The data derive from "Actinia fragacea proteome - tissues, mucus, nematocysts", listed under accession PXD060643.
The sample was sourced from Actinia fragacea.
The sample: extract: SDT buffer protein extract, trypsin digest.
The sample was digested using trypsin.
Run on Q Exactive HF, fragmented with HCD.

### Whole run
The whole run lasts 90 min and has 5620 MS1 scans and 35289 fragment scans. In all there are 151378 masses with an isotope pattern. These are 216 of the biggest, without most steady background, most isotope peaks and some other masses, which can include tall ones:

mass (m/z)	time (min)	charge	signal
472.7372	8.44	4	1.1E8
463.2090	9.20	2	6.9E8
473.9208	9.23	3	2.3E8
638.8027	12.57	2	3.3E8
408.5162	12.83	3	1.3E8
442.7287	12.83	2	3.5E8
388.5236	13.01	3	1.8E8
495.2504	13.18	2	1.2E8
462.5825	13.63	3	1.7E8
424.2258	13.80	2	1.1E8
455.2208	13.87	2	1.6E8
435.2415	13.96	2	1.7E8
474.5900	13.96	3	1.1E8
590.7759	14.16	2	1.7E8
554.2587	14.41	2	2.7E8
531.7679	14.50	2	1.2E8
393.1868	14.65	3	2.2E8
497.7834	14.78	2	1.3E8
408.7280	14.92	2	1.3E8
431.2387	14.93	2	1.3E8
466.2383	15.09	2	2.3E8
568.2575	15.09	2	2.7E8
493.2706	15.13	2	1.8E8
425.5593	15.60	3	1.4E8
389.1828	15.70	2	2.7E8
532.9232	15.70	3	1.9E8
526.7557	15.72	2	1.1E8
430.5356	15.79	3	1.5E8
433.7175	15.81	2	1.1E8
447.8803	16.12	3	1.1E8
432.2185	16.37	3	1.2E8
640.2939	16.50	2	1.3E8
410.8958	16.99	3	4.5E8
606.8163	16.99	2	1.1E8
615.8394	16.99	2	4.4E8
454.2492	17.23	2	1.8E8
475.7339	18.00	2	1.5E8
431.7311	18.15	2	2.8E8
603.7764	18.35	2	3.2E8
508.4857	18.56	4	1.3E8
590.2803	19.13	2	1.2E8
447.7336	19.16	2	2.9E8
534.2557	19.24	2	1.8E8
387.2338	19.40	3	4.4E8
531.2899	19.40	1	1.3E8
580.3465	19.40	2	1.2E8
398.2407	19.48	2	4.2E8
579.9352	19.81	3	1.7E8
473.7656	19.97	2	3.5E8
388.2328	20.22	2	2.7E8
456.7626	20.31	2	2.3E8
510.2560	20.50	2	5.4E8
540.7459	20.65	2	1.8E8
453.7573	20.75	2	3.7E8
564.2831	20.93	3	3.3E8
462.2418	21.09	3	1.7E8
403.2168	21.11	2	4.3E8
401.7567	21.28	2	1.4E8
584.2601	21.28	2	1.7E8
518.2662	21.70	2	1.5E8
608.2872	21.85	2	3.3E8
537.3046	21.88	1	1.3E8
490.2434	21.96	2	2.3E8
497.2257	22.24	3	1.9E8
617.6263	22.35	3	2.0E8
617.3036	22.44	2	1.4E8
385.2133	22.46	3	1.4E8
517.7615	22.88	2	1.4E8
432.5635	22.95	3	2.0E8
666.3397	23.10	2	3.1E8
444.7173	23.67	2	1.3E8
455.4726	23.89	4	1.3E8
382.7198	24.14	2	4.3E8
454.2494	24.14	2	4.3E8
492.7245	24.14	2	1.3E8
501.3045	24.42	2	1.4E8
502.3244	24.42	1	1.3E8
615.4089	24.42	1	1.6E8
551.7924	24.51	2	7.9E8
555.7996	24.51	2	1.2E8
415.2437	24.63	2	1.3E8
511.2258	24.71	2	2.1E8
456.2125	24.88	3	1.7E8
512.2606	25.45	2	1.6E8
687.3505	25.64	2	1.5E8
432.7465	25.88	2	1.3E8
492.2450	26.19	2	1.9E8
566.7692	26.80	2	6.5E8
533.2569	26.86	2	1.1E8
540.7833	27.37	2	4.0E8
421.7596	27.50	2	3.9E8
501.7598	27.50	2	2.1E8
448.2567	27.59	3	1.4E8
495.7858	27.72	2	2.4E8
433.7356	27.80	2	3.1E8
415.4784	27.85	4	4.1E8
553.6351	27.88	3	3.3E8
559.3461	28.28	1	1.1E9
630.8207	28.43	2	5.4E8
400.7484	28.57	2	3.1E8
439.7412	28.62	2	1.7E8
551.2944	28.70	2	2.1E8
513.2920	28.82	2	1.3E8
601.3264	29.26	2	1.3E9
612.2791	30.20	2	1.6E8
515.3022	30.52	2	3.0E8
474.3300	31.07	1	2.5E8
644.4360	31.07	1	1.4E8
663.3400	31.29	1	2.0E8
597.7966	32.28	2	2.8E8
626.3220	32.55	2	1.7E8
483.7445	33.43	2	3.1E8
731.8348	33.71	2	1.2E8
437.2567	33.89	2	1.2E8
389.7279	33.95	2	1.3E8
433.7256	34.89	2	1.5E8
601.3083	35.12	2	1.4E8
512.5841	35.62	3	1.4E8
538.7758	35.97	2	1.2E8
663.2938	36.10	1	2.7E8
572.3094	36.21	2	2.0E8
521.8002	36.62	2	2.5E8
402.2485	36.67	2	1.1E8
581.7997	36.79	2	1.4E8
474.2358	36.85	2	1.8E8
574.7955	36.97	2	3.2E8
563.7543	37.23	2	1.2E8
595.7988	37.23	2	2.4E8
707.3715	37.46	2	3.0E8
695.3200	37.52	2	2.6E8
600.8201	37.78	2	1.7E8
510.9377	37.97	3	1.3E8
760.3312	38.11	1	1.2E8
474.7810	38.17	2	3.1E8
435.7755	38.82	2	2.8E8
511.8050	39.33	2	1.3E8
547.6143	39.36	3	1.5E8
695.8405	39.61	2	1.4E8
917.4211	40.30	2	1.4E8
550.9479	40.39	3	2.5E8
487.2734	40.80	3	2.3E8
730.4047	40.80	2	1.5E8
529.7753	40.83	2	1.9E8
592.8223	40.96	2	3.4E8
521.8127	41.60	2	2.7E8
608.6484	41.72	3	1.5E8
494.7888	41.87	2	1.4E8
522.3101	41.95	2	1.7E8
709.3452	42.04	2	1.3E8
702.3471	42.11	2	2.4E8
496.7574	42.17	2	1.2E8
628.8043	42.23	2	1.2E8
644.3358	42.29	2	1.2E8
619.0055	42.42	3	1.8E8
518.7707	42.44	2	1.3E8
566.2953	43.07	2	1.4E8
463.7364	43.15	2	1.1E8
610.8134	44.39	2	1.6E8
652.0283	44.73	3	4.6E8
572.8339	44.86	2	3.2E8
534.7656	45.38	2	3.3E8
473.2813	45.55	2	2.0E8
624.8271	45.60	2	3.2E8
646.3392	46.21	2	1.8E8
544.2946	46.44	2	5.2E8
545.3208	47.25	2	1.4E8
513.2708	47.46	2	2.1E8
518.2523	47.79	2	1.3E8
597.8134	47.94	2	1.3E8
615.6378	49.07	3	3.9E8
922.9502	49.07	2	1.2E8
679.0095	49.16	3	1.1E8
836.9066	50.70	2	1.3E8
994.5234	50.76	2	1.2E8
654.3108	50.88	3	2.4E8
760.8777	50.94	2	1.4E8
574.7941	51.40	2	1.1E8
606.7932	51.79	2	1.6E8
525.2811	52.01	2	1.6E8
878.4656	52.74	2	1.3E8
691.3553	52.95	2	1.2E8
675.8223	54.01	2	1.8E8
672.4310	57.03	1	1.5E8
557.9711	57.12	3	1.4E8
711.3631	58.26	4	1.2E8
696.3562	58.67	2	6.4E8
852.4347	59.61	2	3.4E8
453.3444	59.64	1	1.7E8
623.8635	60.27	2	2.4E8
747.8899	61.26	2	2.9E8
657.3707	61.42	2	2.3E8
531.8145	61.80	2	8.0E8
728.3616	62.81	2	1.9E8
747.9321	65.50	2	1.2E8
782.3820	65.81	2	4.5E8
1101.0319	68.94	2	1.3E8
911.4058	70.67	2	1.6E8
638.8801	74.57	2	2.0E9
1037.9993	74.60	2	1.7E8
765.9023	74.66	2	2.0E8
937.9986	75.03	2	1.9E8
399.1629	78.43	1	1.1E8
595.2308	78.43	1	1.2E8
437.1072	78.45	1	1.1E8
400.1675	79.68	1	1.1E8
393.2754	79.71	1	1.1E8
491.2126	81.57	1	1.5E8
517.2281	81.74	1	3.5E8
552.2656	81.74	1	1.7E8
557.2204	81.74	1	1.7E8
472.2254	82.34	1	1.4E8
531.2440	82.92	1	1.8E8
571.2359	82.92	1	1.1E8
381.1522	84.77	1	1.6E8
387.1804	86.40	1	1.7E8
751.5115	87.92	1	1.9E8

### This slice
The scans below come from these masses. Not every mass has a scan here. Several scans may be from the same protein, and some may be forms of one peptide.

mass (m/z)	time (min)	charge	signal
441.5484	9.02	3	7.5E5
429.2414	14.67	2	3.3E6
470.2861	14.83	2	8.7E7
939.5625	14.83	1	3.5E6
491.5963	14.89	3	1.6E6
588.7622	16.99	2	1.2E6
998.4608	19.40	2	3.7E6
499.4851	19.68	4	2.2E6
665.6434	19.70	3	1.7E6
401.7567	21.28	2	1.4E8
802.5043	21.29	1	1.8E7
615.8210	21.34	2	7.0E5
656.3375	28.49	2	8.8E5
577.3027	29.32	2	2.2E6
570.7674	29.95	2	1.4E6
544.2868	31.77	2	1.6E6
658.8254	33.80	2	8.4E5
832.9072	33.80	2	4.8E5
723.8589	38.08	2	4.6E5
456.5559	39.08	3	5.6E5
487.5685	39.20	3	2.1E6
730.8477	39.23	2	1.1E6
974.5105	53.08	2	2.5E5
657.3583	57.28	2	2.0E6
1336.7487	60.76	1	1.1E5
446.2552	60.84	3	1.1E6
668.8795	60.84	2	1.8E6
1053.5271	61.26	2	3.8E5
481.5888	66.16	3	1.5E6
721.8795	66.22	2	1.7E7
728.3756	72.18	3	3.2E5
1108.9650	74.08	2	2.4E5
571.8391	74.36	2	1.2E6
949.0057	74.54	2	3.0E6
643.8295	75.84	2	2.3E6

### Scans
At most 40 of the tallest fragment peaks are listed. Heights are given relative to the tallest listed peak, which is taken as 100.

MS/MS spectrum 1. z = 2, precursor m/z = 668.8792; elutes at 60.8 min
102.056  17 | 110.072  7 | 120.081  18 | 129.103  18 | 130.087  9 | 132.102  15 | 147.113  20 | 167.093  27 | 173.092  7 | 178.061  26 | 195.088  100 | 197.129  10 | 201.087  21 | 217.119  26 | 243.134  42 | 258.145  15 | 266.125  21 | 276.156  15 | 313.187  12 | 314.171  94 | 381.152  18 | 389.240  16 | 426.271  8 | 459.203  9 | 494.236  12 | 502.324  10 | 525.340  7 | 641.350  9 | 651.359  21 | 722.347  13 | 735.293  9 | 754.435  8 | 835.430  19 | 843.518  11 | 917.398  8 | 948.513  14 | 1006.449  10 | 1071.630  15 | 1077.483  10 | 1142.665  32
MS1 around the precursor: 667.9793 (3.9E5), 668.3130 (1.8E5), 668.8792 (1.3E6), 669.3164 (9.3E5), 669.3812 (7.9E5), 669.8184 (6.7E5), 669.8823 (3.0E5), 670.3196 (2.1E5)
Assigned peaks: 147.113 -> y1, 276.156 -> y2, 389.240 -> y3, 502.324 -> y4, 843.518 -> y7, 1071.630 -> y9, 1142.665 -> y10, 195.088 -> b2, 266.125 -> b3, 381.152 -> b4, 494.236 -> b5, 722.347 -> b7, 835.430 -> b8, 948.513 -> b9, 129.103 -> y1-H2O, 130.087 -> y1-NH3, 258.145 -> y2-H2O, 167.093 -> a2, 243.134 -> internal EL, 102.056 -> imm(E), 110.072 -> imm(H)
Proposed peptide: GHADIVELLLEK
Assignment confidence: high

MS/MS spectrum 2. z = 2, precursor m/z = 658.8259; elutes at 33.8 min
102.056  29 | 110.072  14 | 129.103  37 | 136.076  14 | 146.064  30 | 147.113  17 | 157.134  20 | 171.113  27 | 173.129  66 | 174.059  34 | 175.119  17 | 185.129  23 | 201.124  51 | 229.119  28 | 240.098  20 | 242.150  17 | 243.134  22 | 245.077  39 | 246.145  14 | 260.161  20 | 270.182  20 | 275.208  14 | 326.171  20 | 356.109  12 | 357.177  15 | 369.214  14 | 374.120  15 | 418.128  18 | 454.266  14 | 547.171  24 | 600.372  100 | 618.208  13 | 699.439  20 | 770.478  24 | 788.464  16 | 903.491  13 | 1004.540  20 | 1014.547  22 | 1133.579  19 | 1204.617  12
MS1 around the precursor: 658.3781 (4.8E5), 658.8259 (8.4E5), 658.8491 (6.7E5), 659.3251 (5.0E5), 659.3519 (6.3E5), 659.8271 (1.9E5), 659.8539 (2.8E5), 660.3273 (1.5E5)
Assigned peaks: 147.113 -> y1, 275.208 -> y2, 600.372 -> y5, 699.439 -> y6, 770.478 -> y7, 1014.547 -> y9, 174.059 -> b1, 418.128 -> b3, 547.171 -> b4, 618.208 -> b5, 129.103 -> y1-H2O, 146.064 -> a1, 326.171 -> internal VPE, 356.109 -> internal EDE-H2O, 374.120 -> internal EDE, 454.266 -> internal PEVK, 102.056 -> imm(E)
Proposed peptide: [+42.0106]-MEDEAVPEVKK
Assignment confidence: high

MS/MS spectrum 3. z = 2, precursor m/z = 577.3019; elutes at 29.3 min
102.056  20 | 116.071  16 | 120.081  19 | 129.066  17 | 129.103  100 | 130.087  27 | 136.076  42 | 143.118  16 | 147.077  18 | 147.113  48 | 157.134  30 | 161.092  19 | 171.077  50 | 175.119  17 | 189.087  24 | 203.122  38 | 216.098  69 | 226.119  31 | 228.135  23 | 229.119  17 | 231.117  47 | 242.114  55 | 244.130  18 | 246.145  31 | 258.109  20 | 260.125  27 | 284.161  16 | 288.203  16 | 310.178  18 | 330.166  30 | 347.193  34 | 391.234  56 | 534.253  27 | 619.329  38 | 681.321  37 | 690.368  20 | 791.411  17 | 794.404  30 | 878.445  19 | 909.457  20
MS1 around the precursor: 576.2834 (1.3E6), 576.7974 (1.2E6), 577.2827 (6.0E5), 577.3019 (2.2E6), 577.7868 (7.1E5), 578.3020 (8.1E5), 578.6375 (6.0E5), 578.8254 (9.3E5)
Assigned peaks: 147.113 -> y1, 534.253 -> y5, 681.321 -> y6, 794.404 -> y7, 189.087 -> b2, 260.125 -> b3, 129.103 -> y1-H2O, 130.087 -> y1-NH3, 171.077 -> b2-H2O, 242.114 -> b3-H2O, 161.092 -> a2, 120.081 -> imm(F)
Proposed peptide: STAVIFSQDGK via the M+1 peak
Assignment confidence: high

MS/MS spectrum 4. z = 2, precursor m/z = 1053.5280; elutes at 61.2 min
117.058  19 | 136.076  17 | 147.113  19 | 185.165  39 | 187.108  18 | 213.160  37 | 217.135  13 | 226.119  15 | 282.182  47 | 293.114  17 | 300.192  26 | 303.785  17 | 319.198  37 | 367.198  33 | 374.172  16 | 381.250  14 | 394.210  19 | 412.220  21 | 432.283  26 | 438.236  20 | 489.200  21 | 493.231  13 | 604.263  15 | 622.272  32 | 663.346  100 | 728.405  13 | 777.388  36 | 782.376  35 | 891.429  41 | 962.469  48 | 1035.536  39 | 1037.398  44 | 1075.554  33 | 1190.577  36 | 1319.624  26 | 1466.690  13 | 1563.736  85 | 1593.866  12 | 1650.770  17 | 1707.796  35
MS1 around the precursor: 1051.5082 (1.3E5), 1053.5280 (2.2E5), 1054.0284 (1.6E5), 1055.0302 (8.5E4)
Assigned peaks: 147.113 -> y1, 367.198 -> y3, 438.236 -> y4, 663.346 -> y6, 777.388 -> y7, 891.429 -> y8, 962.469 -> y9, 1075.554 -> y10, 1190.577 -> y11, 1319.624 -> y12, 1466.690 -> y13, 1563.736 -> y14, 782.376 -> y14++, 1650.770 -> y15, 1707.796 -> y16, 213.160 -> b2, 300.192 -> b3, 282.182 -> b3-H2O, 381.250 -> b4-H2O, 185.165 -> a2, 187.108 -> internal SV, 226.119 -> internal PQ, 374.172 -> internal PFE, 489.200 -> internal PFED, 136.076 -> imm(Y)
Proposed peptide: VISVGSPFEDLANNPQAGYK
Assignment confidence: high

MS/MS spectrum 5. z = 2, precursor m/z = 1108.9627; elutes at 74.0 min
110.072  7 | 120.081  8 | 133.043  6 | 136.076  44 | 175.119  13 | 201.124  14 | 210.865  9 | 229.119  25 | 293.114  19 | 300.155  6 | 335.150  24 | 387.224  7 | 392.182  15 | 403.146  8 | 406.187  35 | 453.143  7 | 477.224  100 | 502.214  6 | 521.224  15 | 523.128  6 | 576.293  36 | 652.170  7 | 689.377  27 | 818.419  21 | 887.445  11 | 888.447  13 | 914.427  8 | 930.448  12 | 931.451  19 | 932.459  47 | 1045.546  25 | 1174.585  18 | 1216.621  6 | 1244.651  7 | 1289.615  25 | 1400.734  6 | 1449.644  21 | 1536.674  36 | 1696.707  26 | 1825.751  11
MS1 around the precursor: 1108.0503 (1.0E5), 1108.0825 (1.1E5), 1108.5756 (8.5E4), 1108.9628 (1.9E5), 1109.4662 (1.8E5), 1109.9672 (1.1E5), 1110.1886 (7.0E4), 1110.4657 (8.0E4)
Assigned peaks: 175.119 -> y1, 335.150 -> y2, 406.187 -> y3, 477.224 -> y4, 576.293 -> y5, 689.377 -> y6, 818.419 -> y7, 932.459 -> y8, 1045.546 -> y9, 1174.585 -> y10, 1289.615 -> y11, 1449.644 -> y12, 1536.674 -> y13, 1696.707 -> y14, 1825.751 -> y15, 229.119 -> b2, 392.182 -> b3, 521.224 -> b4, 201.124 -> a2, 293.114 -> internal YE, 453.143 -> internal YEC[+57.0215], 523.128 -> internal C[+57.0215]SC[+57.0215]D, 133.043 -> imm(C(cam)), 136.076 -> imm(Y)
Proposed peptide: DLYEC[+57.0215]SC[+57.0215]DELNELVAAC[+57.0215]R
Assignment confidence: fairly high

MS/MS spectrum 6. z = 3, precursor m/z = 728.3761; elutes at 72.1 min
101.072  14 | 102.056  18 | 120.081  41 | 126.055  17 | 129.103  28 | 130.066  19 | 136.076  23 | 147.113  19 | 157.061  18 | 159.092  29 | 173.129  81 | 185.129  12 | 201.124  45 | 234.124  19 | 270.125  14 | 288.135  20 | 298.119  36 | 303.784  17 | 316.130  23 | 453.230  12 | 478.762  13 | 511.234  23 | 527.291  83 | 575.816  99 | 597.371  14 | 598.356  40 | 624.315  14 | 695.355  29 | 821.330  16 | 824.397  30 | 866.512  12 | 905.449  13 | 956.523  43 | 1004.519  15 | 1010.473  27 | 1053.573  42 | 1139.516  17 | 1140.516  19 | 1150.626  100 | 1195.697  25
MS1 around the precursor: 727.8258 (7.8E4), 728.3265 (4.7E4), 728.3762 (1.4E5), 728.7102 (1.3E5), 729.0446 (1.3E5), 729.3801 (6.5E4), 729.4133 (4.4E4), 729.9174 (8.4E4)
Assigned peaks: 147.113 -> y1, 597.371 -> y5, 956.523 -> y8, 478.762 -> y8++, 1053.573 -> y9, 527.291 -> y9++, 1150.626 -> y10, 575.816 -> y10++, 201.124 -> b2, 821.330 -> b8, 129.103 -> y1-H2O, 173.129 -> a2, 120.081 -> imm(F)
Proposed peptide: TVFDADDGLVPPPFDITHVK
Assignment confidence: fairly high

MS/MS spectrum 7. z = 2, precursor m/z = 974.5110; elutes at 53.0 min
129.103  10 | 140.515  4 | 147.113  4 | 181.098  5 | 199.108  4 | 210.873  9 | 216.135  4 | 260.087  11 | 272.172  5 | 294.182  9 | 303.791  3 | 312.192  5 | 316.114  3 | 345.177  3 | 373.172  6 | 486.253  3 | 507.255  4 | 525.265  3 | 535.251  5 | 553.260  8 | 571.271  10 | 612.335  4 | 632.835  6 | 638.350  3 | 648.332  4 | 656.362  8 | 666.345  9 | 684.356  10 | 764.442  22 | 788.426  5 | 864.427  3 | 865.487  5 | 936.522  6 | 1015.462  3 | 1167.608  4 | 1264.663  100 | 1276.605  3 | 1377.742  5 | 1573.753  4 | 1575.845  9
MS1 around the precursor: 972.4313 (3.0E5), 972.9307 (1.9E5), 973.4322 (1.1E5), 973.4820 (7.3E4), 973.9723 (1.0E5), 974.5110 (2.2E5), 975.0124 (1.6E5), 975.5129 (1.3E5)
Assigned peaks: 272.172 -> y2, 764.442 -> y7, 865.487 -> y8, 936.522 -> y9, 1167.608 -> y12, 1264.663 -> y13, 632.835 -> y13++, 1377.742 -> y14, 1575.845 -> y16, 788.426 -> y16++, 260.087 -> b3, 373.172 -> b4, 571.271 -> b6, 684.356 -> b7, 553.260 -> b6-H2O, 666.345 -> b7-H2O, 345.177 -> a4, 656.362 -> a7, 181.098 -> internal PT-H2O, 199.108 -> internal PT, 294.182 -> internal LPT-H2O, 312.192 -> internal LPT
Proposed peptide: SGDLPTLPGSSATPPGQLPR
Assignment confidence: fairly high

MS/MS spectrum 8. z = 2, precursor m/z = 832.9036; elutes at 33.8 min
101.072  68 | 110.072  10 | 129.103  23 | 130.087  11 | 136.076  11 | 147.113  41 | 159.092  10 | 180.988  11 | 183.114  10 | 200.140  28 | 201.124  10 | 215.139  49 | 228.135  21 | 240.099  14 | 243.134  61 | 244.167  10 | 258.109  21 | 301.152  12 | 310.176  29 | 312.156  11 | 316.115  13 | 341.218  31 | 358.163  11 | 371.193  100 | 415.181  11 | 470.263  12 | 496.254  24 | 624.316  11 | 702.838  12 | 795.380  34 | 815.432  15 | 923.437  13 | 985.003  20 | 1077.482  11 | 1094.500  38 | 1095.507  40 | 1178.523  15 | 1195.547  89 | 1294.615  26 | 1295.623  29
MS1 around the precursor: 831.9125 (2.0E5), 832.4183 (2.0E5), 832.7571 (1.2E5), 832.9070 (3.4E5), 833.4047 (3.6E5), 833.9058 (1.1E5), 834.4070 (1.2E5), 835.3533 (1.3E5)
Assigned peaks: 147.113 -> y1, 310.176 -> y2, 496.254 -> y3, 624.316 -> y4, 795.380 -> y6, 923.437 -> y7, 1094.500 -> y9, 1195.547 -> y10, 1294.615 -> y11, 243.134 -> b2, 371.193 -> b3, 470.263 -> b4, 129.103 -> y1-H2O, 130.087 -> y1-NH3, 1077.482 -> y9-NH3, 1178.523 -> y10-NH3, 702.838 -> y12-H2O++, 215.139 -> a2, 183.114 -> internal VT-H2O, 200.140 -> internal QV-CO, 201.124 -> internal VT, 228.135 -> internal QV, 240.099 -> internal EQ-H2O, 258.109 -> internal EQ, 101.072 -> imm(Q), 136.076 -> imm(Y), 159.092 -> imm(W), 1095.507 -> y9 isotope, 1295.623 -> y11 isotope
Proposed peptide: IEQVTGNQGNQWYK
Assignment confidence: high

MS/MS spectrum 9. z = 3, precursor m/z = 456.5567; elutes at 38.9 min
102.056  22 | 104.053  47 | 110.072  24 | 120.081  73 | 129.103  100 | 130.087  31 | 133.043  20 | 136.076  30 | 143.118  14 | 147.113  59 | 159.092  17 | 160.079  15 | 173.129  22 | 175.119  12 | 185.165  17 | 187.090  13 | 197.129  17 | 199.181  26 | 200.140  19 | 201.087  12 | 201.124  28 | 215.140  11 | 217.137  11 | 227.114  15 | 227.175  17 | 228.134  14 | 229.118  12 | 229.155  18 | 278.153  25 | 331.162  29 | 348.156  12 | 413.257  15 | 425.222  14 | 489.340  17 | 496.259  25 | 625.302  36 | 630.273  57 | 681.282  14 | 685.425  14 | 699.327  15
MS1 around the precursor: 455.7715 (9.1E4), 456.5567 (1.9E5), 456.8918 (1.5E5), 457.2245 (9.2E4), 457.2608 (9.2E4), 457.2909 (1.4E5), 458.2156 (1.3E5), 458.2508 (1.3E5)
Assigned peaks: 147.113 -> y1, 278.153 -> y2, 425.222 -> y3, 496.259 -> y4, 625.302 -> y5, 331.162 -> b3, 630.273 -> b6, 129.103 -> y1-H2O, 130.087 -> y1-NH3, 201.087 -> internal EA, 201.124 -> internal DI-CO, 229.118 -> internal DI, 348.156 -> internal EAF, 102.056 -> imm(E), 104.053 -> imm(M), 120.081 -> imm(F)
Proposed peptide: KSDPSDIEAFMK
Assignment confidence: high

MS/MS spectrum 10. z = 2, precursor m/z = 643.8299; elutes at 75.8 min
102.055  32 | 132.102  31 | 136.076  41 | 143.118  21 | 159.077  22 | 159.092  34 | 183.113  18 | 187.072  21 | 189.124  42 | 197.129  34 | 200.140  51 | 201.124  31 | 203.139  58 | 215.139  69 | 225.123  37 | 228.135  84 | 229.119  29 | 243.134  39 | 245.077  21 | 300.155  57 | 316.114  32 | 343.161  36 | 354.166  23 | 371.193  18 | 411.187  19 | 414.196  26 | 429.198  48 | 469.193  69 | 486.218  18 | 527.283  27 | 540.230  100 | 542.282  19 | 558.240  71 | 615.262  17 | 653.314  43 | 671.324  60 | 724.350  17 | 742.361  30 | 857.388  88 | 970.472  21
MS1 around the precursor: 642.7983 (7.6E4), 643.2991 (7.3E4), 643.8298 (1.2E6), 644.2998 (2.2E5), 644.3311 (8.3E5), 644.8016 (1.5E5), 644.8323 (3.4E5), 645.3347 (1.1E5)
Assigned peaks: 203.139 -> y2, 243.134 -> b2, 558.240 -> b5, 671.324 -> b6, 742.361 -> b7, 857.388 -> b8, 970.472 -> b9, 300.155 -> y3-NH3, 527.283 -> y5-H2O, 225.123 -> b2-H2O, 354.166 -> b3-H2O, 469.193 -> b4-H2O, 540.230 -> b5-H2O, 653.314 -> b6-H2O, 724.350 -> b7-H2O, 102.055 -> a1, 215.139 -> a2, 159.077 -> internal DA-CO, 187.072 -> internal DA, 200.140 -> internal LN-CO, 201.124 -> internal DL-CO, 228.135 -> internal LN, 229.119 -> internal DL, 245.077 -> internal ED, 316.114 -> internal EDA, 343.161 -> internal DLN, 371.193 -> internal DALA, 414.196 -> internal ADLN, 429.198 -> internal LEDA
Proposed peptide: ELEDALADLNIA
Assignment confidence: high

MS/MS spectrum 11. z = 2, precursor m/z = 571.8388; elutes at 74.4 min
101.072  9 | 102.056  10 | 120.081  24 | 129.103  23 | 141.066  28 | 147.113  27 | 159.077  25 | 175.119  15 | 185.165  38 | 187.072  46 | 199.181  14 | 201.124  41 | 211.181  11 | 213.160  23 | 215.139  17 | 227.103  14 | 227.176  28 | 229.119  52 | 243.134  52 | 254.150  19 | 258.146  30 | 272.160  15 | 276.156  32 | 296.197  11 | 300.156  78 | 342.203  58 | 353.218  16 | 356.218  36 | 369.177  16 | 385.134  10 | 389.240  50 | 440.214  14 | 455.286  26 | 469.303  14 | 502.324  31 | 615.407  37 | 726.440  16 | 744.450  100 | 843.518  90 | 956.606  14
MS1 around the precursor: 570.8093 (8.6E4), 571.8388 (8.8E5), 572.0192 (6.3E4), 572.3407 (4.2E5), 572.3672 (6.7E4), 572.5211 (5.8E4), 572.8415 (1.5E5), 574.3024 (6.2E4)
Relative to scan 1, the neutral mass is about 194.08 Da lighter. The peaks in common include scan 1's y1, y2, y3, y4 and y7. Moved by the same mass: scan 1's b4 to 187.072 (b2 here), b5 to 300.156 (b3 here).
Assigned peaks: 147.113 -> y1, 276.156 -> y2, 389.240 -> y3, 502.324 -> y4, 615.407 -> y5, 744.450 -> y6, 843.518 -> y7, 956.606 -> y8, 187.072 -> b2, 300.156 -> b3, 129.103 -> y1-H2O, 258.146 -> y2-H2O, 726.440 -> y6-H2O, 159.077 -> a2, 272.160 -> a3, 185.165 -> internal IV-CO, 199.181 -> internal LL-CO, 201.124 -> internal DI-CO, 213.160 -> internal IV, 215.139 -> internal EL-CO, 227.176 -> internal LL, 229.119 -> internal DI, 243.134 -> internal EL, 342.203 -> internal IVE, 356.218 -> internal ELL, 455.286 -> internal IVEL, 469.303 -> internal ELLL, 102.056 -> imm(E)
Proposed peptide: ADIVELLLEK
Assignment confidence: high

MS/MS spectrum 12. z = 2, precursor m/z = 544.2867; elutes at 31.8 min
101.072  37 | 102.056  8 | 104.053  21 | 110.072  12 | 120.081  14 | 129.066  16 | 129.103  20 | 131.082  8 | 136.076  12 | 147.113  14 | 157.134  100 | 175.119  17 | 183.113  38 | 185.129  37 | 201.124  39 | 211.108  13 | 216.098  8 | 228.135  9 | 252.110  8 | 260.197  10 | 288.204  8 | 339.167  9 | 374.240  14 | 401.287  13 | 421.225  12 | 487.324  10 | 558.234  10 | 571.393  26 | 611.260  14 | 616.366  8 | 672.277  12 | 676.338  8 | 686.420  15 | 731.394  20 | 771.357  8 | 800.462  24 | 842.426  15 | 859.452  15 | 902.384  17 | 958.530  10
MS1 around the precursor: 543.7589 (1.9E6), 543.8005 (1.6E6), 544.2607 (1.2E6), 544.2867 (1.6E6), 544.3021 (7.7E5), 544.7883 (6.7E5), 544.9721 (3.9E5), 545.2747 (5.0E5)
Assigned peaks: 147.113 -> y1, 260.197 -> y2, 374.240 -> y3, 487.324 -> y4, 616.366 -> y5, 731.394 -> y6, 859.452 -> y7, 958.530 -> y8, 129.103 -> y1-H2O, 842.426 -> y7-NH3, 421.225 -> y7-H2O++, 211.108 -> b2-H2O, 339.167 -> b3-H2O, 102.056 -> a1, 201.124 -> a2, 101.072 -> imm(Q)
Proposed peptide: EVQDELNLK
Assignment confidence: high
Probably mixed in: GAGTNDGLLIR (2+), giving 129.066 -> b2, 175.119 -> y1, 288.204 -> y2, 401.287 -> y3, 571.393 -> y5, 686.420 -> y6, 800.462 -> y7

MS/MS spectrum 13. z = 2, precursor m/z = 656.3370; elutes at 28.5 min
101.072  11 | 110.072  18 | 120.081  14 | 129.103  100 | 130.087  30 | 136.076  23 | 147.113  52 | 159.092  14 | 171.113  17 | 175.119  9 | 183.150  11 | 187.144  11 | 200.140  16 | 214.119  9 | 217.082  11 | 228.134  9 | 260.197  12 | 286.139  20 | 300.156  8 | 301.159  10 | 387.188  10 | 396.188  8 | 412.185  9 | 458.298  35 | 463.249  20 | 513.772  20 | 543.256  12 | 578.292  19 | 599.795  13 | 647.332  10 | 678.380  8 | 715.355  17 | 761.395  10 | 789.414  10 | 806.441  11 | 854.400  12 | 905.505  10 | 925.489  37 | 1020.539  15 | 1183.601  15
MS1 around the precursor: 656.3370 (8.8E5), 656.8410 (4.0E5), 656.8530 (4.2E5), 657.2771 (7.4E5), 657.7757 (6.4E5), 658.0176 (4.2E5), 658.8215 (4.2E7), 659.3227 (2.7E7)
Assigned peaks: 147.113 -> y1, 578.292 -> y5, 715.355 -> y6, 925.489 -> y8, 463.249 -> y8++, 513.772 -> y9++, 599.795 -> y11++, 171.113 -> b2, 286.139 -> b3, 387.188 -> b4, 129.103 -> y1-H2O, 130.087 -> y1-NH3, 647.332 -> parent-H2O++, 217.082 -> internal DT, 110.072 -> imm(H), 159.092 -> imm(W)
Proposed peptide: LGDTPLHSASWK
Assignment confidence: high
Probably mixed in: KYDVQGYPTLK (2+), giving 260.197 -> y2, 458.298 -> y4, 678.380 -> y6, 806.441 -> y7, 854.400 -> b7, 905.505 -> y8, 1020.539 -> y9, 1183.601 -> y10

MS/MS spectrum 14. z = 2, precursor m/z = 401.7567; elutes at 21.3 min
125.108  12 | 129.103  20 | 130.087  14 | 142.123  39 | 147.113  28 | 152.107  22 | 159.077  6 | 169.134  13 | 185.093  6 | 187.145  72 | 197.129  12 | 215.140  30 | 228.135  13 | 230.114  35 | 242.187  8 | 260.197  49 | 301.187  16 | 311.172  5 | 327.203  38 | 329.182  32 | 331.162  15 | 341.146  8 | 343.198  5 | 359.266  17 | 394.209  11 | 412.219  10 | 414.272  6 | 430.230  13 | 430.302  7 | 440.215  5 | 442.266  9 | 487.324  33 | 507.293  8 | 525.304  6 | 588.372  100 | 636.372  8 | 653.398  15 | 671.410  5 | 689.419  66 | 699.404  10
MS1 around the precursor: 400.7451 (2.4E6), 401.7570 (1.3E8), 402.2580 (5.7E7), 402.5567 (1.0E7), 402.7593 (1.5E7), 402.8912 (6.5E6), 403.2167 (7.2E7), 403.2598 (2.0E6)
Assigned peaks: 147.113 -> y1, 260.197 -> y2, 359.266 -> y3, 430.302 -> y4, 487.324 -> y5, 588.372 -> y6, 689.419 -> y7, 215.140 -> b2, 129.103 -> y1-H2O, 130.087 -> y1-NH3, 242.187 -> y2-H2O, 671.410 -> y7-H2O, 197.129 -> b2-H2O, 525.304 -> b6-H2O, 187.145 -> a2, 159.077 -> internal TG, 228.135 -> internal GAV, 230.114 -> internal TGA, 329.182 -> internal TGAV, 331.162 -> internal TTGA
Proposed peptide: LTTGAVLK
Assignment confidence: high

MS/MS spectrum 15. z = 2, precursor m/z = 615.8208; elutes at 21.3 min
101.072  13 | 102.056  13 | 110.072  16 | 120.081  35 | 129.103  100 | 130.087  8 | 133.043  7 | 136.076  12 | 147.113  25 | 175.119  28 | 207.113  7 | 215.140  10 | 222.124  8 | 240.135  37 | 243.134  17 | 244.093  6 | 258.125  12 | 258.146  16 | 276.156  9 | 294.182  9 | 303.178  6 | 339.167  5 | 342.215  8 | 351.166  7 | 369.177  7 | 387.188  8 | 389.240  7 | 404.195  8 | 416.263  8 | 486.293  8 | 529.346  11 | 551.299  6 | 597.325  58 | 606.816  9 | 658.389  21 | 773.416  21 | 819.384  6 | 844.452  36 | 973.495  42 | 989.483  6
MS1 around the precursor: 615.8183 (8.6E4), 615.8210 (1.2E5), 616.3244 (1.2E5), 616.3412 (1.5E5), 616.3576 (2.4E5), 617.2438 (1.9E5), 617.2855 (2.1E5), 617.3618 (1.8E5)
Assigned peaks: 175.119 -> y1, 303.178 -> y2, 416.263 -> y3, 529.346 -> y4, 658.389 -> y5, 773.416 -> y6, 844.452 -> y7, 973.495 -> y8, 551.299 -> y9++, 258.146 -> b2, 387.188 -> b3, 240.135 -> b2-H2O, 369.177 -> b3-H2O, 102.056 -> a1, 606.816 -> parent-H2O++, 101.072 -> imm(Q)
Proposed peptide: EKEADELLQR
Assignment confidence: high

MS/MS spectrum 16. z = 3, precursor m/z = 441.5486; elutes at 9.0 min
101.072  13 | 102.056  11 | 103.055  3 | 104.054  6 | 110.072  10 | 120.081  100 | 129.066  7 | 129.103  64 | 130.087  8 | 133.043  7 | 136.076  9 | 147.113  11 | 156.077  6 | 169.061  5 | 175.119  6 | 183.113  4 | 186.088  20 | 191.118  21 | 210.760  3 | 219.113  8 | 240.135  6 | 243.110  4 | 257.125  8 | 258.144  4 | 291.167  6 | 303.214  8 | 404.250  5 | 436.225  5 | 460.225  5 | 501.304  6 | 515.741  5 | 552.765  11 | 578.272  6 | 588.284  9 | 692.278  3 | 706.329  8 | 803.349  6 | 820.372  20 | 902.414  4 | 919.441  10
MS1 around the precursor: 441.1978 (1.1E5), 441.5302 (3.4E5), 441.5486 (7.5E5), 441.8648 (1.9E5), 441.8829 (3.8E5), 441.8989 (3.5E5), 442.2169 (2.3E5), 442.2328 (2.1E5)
Assigned peaks: 147.113 -> y1, 303.214 -> y2, 578.272 -> y4, 706.329 -> y5, 820.372 -> y6, 919.441 -> y7, 460.225 -> y7++, 552.765 -> y9++, 588.284 -> y10++, 219.113 -> b2, 129.103 -> y1-H2O, 130.087 -> y1-NH3, 803.349 -> y6-NH3, 902.414 -> y7-NH3, 515.741 -> y8-NH3++, 191.118 -> a2, 129.066 -> internal AG, 186.088 -> internal GQ, 243.110 -> internal NQ, 257.125 -> internal AGQ, 101.072 -> imm(Q), 120.081 -> imm(F), 133.043 -> imm(C(cam))
Proposed peptide: FAGQVNQC[+57.0215]DRK
Assignment confidence: high

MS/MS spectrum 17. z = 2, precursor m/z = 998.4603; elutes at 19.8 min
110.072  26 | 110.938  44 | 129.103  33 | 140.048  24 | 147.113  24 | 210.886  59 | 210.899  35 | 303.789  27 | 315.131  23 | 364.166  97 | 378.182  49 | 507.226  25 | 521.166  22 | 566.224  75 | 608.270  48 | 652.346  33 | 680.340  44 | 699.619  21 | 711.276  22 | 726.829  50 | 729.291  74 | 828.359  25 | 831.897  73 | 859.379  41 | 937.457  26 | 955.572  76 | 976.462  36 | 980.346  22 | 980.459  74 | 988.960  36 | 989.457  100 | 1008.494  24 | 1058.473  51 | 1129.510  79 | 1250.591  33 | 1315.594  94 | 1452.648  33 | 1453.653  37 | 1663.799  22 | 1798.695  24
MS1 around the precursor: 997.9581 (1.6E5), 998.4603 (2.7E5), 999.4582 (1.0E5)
Assigned peaks: 147.113 -> y1, 378.182 -> y3, 507.226 -> y4, 608.270 -> y5, 859.379 -> y8, 1058.473 -> y10, 1129.510 -> y11, 1315.594 -> y12, 1452.648 -> y13, 726.829 -> y13++, 831.897 -> y15++, 680.340 -> b7, 937.457 -> b9, 1008.494 -> b10, 1250.591 -> b13, 129.103 -> y1-H2O, 315.131 -> b4-H2O, 652.346 -> a7, 988.960 -> parent-H2O++, 989.457 -> parent-NH3++, 110.072 -> imm(H), 1453.653 -> y13 isotope
Proposed peptide: SGSTPLHWAAQGGHTEC[+57.0215]AK via the M+1 peak
Assignment confidence: high

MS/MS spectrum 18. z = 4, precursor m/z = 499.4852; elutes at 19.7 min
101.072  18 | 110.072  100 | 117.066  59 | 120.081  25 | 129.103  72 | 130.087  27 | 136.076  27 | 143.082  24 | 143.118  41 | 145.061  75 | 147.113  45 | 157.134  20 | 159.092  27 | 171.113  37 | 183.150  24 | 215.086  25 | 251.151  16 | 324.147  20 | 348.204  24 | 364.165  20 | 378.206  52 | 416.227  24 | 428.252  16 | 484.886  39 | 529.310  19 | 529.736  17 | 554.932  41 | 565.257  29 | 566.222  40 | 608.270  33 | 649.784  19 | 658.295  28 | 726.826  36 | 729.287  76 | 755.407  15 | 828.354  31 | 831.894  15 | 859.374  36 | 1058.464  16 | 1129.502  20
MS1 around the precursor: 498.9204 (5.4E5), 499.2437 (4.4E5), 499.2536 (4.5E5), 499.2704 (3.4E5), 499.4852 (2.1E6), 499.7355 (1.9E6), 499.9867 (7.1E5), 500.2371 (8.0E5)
Assigned peaks: 147.113 -> y1, 608.270 -> y5, 859.374 -> y8, 1058.464 -> y10, 529.736 -> y10++, 1129.502 -> y11, 565.257 -> y11++, 658.295 -> y12++, 726.826 -> y13++, 484.886 -> y13+++, 831.894 -> y15++, 554.932 -> y15+++, 145.061 -> b2, 129.103 -> y1-H2O, 130.087 -> y1-NH3, 364.165 -> y6-H2O++, 649.784 -> y12-NH3++, 117.066 -> a2, 143.082 -> internal AA, 251.151 -> internal LH, 324.147 -> internal HW, 348.204 -> internal PLH, 101.072 -> imm(Q), 110.072 -> imm(H), 159.092 -> imm(W)
Proposed peptide: SGSTPLHWAAQGGHTEC[+57.0215]AK
Assignment confidence: high

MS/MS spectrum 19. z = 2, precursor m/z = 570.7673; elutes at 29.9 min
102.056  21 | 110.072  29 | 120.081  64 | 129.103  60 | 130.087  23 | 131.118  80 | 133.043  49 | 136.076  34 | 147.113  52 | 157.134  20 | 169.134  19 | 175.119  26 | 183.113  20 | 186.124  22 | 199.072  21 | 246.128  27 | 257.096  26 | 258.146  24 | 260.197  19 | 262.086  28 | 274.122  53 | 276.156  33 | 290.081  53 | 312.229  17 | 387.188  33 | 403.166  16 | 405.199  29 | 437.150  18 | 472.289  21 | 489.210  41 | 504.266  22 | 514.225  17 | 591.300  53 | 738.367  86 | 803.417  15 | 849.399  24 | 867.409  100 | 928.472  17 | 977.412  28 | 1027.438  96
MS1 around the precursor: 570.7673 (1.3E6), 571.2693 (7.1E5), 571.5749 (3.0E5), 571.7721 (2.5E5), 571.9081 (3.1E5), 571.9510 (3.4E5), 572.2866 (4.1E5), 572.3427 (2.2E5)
Assigned peaks: nothing assigned
Proposed peptide: none found

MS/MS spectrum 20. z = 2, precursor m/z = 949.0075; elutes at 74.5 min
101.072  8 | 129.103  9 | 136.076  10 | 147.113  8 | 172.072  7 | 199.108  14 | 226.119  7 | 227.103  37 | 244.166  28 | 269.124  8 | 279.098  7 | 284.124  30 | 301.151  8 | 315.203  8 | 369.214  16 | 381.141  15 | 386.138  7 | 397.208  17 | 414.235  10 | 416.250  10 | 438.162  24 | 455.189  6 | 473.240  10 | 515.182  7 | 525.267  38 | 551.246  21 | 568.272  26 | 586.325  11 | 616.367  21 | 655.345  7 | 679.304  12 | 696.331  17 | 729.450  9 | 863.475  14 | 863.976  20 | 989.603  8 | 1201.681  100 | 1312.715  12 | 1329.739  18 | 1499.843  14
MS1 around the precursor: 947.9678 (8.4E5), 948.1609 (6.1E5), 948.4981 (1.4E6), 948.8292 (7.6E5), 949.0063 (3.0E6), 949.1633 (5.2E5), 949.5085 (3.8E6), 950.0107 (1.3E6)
Assigned peaks: 147.113 -> y1, 244.166 -> y2, 315.203 -> y3, 416.250 -> y4, 616.367 -> y6, 729.450 -> y7, 989.603 -> y9, 1201.681 -> y11, 1329.739 -> y12, 1499.843 -> y14, 863.475 -> y16++, 172.072 -> b2, 269.124 -> b3, 455.189 -> b5, 568.272 -> b6, 696.331 -> b7, 129.103 -> y1-H2O, 1312.715 -> y12-NH3, 381.141 -> b4-NH3, 438.162 -> b5-NH3, 551.246 -> b6-NH3, 679.304 -> b7-NH3, 199.108 -> internal PE-CO, 226.119 -> internal QP, 227.103 -> internal PE, 284.124 -> internal PEG, 397.208 -> internal PEGL, 473.240 -> internal PDFL, 525.267 -> internal PEGLQ, 586.325 -> internal PDFLI, 101.072 -> imm(Q), 863.976 -> y16++ isotope
Proposed peptide: GNPEGLQPDFLISLTAPK
Assignment confidence: high

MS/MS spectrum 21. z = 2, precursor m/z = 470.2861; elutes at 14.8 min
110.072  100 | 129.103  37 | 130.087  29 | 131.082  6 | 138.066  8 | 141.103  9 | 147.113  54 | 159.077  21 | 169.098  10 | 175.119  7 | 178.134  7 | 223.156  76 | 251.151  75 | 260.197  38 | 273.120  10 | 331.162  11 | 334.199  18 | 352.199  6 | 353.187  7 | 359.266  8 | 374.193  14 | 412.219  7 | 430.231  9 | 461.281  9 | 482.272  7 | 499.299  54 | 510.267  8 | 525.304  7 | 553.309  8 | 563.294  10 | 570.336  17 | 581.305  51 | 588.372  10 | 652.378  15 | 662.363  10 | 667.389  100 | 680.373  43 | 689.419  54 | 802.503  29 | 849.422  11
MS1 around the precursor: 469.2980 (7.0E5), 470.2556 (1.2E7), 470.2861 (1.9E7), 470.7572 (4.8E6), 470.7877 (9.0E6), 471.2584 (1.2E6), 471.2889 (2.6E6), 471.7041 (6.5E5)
Relative to scan 14, this peptide measures about 137.06 Da heavier. Shared peaks include scan 14's y1, y2, y3, y6 and y7. Shifted by that mass: scan 14's b2 to 352.199 (b3 here).
Assigned peaks: 147.113 -> y1, 260.197 -> y2, 359.266 -> y3, 588.372 -> y6, 689.419 -> y7, 802.503 -> y8, 251.151 -> b2, 352.199 -> b3, 510.267 -> b5, 581.305 -> b6, 680.373 -> b7, 129.103 -> y1-H2O, 130.087 -> y1-NH3, 563.294 -> b6-H2O, 662.363 -> b7-H2O, 223.156 -> a2, 482.272 -> a5, 553.309 -> a6, 652.378 -> a7, 461.281 -> parent-H2O++, 331.162 -> internal TTGA, 110.072 -> imm(H)
Proposed peptide: HLTTGAVLK
Assignment confidence: high
Probably mixed in: TGNPAPNIR (2+), giving 159.077 -> b2, 175.119 -> y1, 273.120 -> b3, 499.299 -> y4, 570.336 -> y5, 667.389 -> y6

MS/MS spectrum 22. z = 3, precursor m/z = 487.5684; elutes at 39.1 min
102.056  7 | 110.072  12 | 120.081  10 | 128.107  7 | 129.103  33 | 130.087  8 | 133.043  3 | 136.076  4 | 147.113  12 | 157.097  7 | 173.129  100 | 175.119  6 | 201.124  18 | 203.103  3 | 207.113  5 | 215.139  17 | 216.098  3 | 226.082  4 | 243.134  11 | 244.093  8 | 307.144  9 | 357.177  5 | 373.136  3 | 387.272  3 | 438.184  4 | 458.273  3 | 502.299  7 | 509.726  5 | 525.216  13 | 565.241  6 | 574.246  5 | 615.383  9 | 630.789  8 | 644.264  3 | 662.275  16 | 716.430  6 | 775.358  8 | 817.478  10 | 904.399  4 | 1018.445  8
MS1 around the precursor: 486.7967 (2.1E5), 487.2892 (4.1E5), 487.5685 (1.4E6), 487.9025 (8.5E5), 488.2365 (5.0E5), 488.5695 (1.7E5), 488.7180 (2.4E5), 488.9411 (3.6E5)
Assigned peaks: 147.113 -> y1, 307.144 -> y2, 438.184 -> y3, 525.216 -> y4, 662.275 -> y5, 775.358 -> y6, 904.399 -> y7, 1018.445 -> y8, 509.726 -> y8++, 574.246 -> y9++, 630.789 -> y10++, 201.124 -> b2, 129.103 -> y1-H2O, 130.087 -> y1-NH3, 644.264 -> y5-H2O, 565.241 -> y9-H2O++, 173.129 -> a2, 215.139 -> internal LE-CO, 216.098 -> internal EN-CO, 226.082 -> internal EN-H2O, 243.134 -> internal LE, 244.093 -> internal EN, 357.177 -> internal LEN, 373.136 -> internal ENE, 102.056 -> imm(E), 110.072 -> imm(H), 133.043 -> imm(C(cam))
Proposed peptide: SILENEIHSMC[+57.0215]K
Assignment confidence: high

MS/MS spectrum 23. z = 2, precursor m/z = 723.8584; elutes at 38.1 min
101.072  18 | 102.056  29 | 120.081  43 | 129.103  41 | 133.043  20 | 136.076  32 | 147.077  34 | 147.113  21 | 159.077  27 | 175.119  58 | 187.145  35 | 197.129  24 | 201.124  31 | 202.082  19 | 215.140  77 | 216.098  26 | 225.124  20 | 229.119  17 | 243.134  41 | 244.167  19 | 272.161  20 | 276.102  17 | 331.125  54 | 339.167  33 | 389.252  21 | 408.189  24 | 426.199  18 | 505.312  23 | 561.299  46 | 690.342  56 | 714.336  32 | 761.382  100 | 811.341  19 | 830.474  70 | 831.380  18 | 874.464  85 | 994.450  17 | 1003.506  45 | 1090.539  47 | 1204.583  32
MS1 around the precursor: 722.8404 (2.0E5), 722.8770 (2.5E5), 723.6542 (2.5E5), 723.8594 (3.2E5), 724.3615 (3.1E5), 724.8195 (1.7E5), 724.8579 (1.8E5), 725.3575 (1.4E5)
Assigned peaks: 175.119 -> y1, 389.252 -> y3, 561.299 -> y5, 690.342 -> y6, 761.382 -> y7, 874.464 -> y8, 1003.506 -> y9, 1090.539 -> y10, 1204.583 -> y11, 243.134 -> b2, 225.124 -> b2-H2O, 339.167 -> b3-H2O, 426.199 -> b4-H2O, 102.056 -> a1, 215.140 -> a2, 201.124 -> internal DI-CO, 202.082 -> internal NS, 229.119 -> internal DI, 331.125 -> internal NSE
Proposed peptide: ELNSELAEGDITR
Assignment confidence: high

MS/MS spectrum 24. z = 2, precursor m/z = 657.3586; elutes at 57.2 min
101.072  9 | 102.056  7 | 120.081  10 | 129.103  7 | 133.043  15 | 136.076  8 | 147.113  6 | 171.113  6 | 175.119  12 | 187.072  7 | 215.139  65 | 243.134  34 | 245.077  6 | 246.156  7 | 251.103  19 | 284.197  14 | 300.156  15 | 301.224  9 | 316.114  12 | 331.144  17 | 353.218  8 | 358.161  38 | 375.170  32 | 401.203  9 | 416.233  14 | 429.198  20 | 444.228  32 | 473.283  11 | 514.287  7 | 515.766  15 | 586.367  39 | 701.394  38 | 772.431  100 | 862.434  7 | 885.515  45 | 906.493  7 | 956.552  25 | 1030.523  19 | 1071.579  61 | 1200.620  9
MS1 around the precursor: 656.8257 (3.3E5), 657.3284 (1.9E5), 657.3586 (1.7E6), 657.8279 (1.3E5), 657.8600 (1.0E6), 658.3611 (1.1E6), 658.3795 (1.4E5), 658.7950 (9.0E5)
Assigned peaks: 175.119 -> y1, 246.156 -> y2, 473.283 -> y4, 586.367 -> y5, 701.394 -> y6, 772.431 -> y7, 885.515 -> y8, 956.552 -> y9, 1071.579 -> y10, 1200.620 -> y11, 243.134 -> b2, 358.161 -> b3, 429.198 -> b4, 215.139 -> a2, 401.203 -> a4, 187.072 -> internal DA, 245.077 -> internal ED, 300.156 -> internal DAL, 316.114 -> internal EDA, 102.056 -> imm(E)
Proposed peptide: LEDALADLNIAR
Assignment confidence: high

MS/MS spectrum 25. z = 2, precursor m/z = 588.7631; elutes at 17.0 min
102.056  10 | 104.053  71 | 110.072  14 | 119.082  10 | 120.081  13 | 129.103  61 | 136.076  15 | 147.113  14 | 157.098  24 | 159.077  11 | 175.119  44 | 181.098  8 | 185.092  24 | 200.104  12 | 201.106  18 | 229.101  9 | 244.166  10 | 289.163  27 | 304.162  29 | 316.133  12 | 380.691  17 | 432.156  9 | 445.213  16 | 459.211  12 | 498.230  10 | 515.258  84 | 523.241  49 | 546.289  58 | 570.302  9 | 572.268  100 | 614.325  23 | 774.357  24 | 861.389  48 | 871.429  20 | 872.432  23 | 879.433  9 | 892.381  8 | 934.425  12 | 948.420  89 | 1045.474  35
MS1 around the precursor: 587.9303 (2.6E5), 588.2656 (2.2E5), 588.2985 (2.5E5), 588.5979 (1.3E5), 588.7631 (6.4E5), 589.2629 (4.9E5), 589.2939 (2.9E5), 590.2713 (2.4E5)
Assigned peaks: 175.119 -> y1, 289.163 -> y2, 515.258 -> y4, 614.325 -> y5, 774.357 -> y6, 861.389 -> y7, 948.420 -> y8, 1045.474 -> y9, 523.241 -> y9++, 229.101 -> b2, 316.133 -> b3, 498.230 -> y4-NH3, 201.106 -> a2, 157.098 -> internal PS-CO, 185.092 -> internal PS, 432.156 -> internal PSSC[+57.0215], 102.056 -> imm(E), 104.053 -> imm(M)
Proposed peptide: MPSSC[+57.0215]VPENR
Assignment confidence: high

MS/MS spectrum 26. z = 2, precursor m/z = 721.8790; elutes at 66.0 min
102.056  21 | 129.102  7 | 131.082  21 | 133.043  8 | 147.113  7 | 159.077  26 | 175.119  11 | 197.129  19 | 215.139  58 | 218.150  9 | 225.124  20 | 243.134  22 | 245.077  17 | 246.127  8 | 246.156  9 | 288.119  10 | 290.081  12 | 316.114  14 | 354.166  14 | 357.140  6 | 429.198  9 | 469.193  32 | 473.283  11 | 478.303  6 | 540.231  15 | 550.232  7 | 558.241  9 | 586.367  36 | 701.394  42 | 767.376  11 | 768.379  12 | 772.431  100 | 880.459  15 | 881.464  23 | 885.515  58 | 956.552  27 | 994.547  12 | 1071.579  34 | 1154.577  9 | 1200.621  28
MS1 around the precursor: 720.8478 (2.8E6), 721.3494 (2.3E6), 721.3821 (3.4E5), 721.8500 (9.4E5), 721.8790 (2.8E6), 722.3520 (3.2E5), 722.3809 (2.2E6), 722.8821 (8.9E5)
Relative to scan 24, this peptide measures about 129.04 Da heavier. Recurring here: scan 24's y4, y5, y6, y7, y8, y9, y10 and y11. Shifted by that mass: that scan's b4 to 558.241 (b5 here).
Assigned peaks: 175.119 -> y1, 246.156 -> y2, 473.283 -> y4, 586.367 -> y5, 701.394 -> y6, 772.431 -> y7, 885.515 -> y8, 956.552 -> y9, 1071.579 -> y10, 1200.621 -> y11, 243.134 -> b2, 558.241 -> b5, 225.124 -> b2-H2O, 354.166 -> b3-H2O, 469.193 -> b4-H2O, 540.231 -> b5-H2O, 102.056 -> a1, 215.139 -> a2, 245.077 -> internal ED, 316.114 -> internal EDA, 429.198 -> internal LEDA
Proposed peptide: ELEDALADLNIAR
Assignment confidence: high

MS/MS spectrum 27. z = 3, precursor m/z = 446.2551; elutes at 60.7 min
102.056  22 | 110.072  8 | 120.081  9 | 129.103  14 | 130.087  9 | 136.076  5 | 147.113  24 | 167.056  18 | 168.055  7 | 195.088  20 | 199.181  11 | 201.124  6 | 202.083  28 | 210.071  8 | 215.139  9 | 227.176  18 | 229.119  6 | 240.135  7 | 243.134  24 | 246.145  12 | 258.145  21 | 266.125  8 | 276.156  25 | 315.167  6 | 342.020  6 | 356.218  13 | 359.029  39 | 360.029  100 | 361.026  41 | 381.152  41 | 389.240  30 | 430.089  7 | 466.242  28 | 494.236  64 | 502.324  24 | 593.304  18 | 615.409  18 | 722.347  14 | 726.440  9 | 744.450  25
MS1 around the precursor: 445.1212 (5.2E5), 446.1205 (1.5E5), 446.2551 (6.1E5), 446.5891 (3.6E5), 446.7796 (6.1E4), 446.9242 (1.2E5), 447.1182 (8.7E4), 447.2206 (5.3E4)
Same neutral mass as scan 1, in a different charge state and at about the same time. Recurring here: scan 1's b3, b4, b5, b7, y1, y2, y3 and y4.
Assigned peaks: 147.113 -> y1, 276.156 -> y2, 389.240 -> y3, 502.324 -> y4, 615.409 -> y5, 744.450 -> y6, 195.088 -> b2, 266.125 -> b3, 381.152 -> b4, 494.236 -> b5, 593.304 -> b6, 722.347 -> b7, 129.103 -> y1-H2O, 130.087 -> y1-NH3, 258.145 -> y2-H2O, 726.440 -> y6-H2O, 466.242 -> a5, 199.181 -> internal LL-CO, 201.124 -> internal DI-CO, 215.139 -> internal EL-CO, 227.176 -> internal LL, 229.119 -> internal DI, 243.134 -> internal EL, 356.218 -> internal ELL, 102.056 -> imm(E), 110.072 -> imm(H)
Proposed peptide: GHADIVELLLEK
Assignment confidence: high

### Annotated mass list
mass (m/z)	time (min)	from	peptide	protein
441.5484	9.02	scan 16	FAGQVNQC[+57.0215]DRK	MAM and LDL-receptor class A domain-containing protein 2-like (A0A6P8I2C6)
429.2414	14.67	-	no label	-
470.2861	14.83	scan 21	HLTTGAVLK	Melanotransferrin-like (A0A6P8HPN3)
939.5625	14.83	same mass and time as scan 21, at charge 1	HLTTGAVLK	Melanotransferrin-like (A0A6P8HPN3)
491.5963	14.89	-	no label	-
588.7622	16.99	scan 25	MPSSC[+57.0215]VPENR	MAM and LDL-receptor class A domain-containing protein 2-like (A0A6P8I2C6)
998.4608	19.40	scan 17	SGSTPLHWAAQGGHTEC[+57.0215]AK via the M+1 peak	Osteoclast-stimulating factor 1 (A0A6P8I444)
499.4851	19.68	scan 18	SGSTPLHWAAQGGHTEC[+57.0215]AK	Osteoclast-stimulating factor 1 (A0A6P8I444)
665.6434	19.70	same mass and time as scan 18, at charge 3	SGSTPLHWAAQGGHTEC[+57.0215]AK	Osteoclast-stimulating factor 1 (A0A6P8I444)
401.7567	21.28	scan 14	LTTGAVLK	Melanotransferrin-like (A0A6P8HPN3)
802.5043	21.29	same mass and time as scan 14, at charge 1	LTTGAVLK	Melanotransferrin-like (A0A6P8HPN3)
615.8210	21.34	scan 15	EKEADELLQR	Uncharacterized protein LOC116300486 (A0A6P8IAN3)
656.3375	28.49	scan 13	LGDTPLHSASWK	Osteoclast-stimulating factor 1 (A0A6P8I444)
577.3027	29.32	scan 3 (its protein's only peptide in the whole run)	STAVIFSQDGK via the M+1 peak	N-acetyl-D-glucosamine kinase (A0A6P8IJX4) (rests on one peptide)
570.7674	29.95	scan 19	no label	-
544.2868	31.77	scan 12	EVQDELNLK	N-acetylgalactosamine kinase-like (A0A6P8HWA6)
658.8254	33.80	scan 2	[+42.0106]-MEDEAVPEVKK	N-acetylgalactosamine kinase-like (A0A6P8HWA6)
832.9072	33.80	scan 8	IEQVTGNQGNQWYK	MAM and LDL-receptor class A domain-containing protein 2-like (A0A6P8I2C6)
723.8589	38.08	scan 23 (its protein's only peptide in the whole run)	ELNSELAEGDITR	Disco-interacting protein 2-like (A0A6P8HBB4) (rests on one peptide)
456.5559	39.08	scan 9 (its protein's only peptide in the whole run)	KSDPSDIEAFMK	phosphoenolpyruvate mutase (A0A6P8HIR7) (rests on one peptide)
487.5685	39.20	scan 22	SILENEIHSMC[+57.0215]K	Tropomyosin-1-like (A0A6P8J928)
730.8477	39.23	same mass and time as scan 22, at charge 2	SILENEIHSMC[+57.0215]K	Tropomyosin-1-like (A0A6P8J928)
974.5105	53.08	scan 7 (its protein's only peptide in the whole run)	SGDLPTLPGSSATPPGQLPR	Proteasome inhibitor PI31 subunit (A0A6P8IAU1) (rests on one peptide)
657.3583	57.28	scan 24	LEDALADLNIAR	Tropomyosin-1-like (A0A6P8J928)
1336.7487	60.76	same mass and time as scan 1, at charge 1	GHADIVELLLEK	Osteoclast-stimulating factor 1 (A0A6P8I444)
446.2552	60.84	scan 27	GHADIVELLLEK	Osteoclast-stimulating factor 1 (A0A6P8I444)
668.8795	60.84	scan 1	GHADIVELLLEK	Osteoclast-stimulating factor 1 (A0A6P8I444)
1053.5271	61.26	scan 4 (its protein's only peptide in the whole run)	VISVGSPFEDLANNPQAGYK	Alanine--tRNA ligase (A0A6P8IFK1) (rests on one peptide)
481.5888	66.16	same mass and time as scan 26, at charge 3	ELEDALADLNIAR	Tropomyosin-1-like (A0A6P8J928)
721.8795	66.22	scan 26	ELEDALADLNIAR	Tropomyosin-1-like (A0A6P8J928)
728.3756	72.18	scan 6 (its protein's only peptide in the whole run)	TVFDADDGLVPPPFDITHVK	N-acetyl-D-glucosamine kinase (A0A6P8IJX4) (rests on one peptide)
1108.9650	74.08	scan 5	DLYEC[+57.0215]SC[+57.0215]DELNELVAAC[+57.0215]R	N-acetylgalactosamine kinase-like (A0A6P8HWA6)
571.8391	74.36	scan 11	ADIVELLLEK	Osteoclast-stimulating factor 1 (A0A6P8I444)
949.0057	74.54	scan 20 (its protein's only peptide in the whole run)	GNPEGLQPDFLISLTAPK	NAD(P)H-hydrate epimerase (A0A6P8H803) (rests on one peptide)
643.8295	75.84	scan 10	ELEDALADLNIA	Tropomyosin-1-like (A0A6P8J928)

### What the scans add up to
- Scans 1, 11, 13, 17, 18 and 27: 4 peptides of Osteoclast-stimulating factor 1 (LOC116295876, A0A6P8I444, Actinia tenebrosa). These scans cover residues 110-128 and 144-167 of its 212 residues.
- Scans 2, 5 and 12: 3 peptides of N-acetylgalactosamine kinase-like (LOC116295842, A0A6P8HWA6, Actinia tenebrosa). These scans cover residues 1-11, 292-300 and 395-412 of its 479 residues.
- Scans 3 and 6: 2 peptides of N-acetyl-D-glucosamine kinase (LOC116301978, A0A6P8IJX4, Actinia tenebrosa). These scans cover residues 19-29 and 170-189 of its 344 residues.
- Scans 8, 16 and 25: 3 peptides of MAM and LDL-receptor class A domain-containing protein 2-like (LOC116297802, A0A6P8I2C6, Actinia tenebrosa). These scans cover residues 332-345, 818-828 and 847-856 of its 2144 residues.
- Scans 10, 22, 24 and 26: 4 peptides of Tropomyosin-1-like (LOC116307355, A0A6P8J928, Actinia tenebrosa). These scans cover residues 149-160 and 231-243 of its 244 residues.
- Scans 14 and 21: 2 peptides of Melanotransferrin-like (LOC116294813, A0A6P8HPN3, Actinia tenebrosa). These scans cover residues 13-21 of its 174 residues.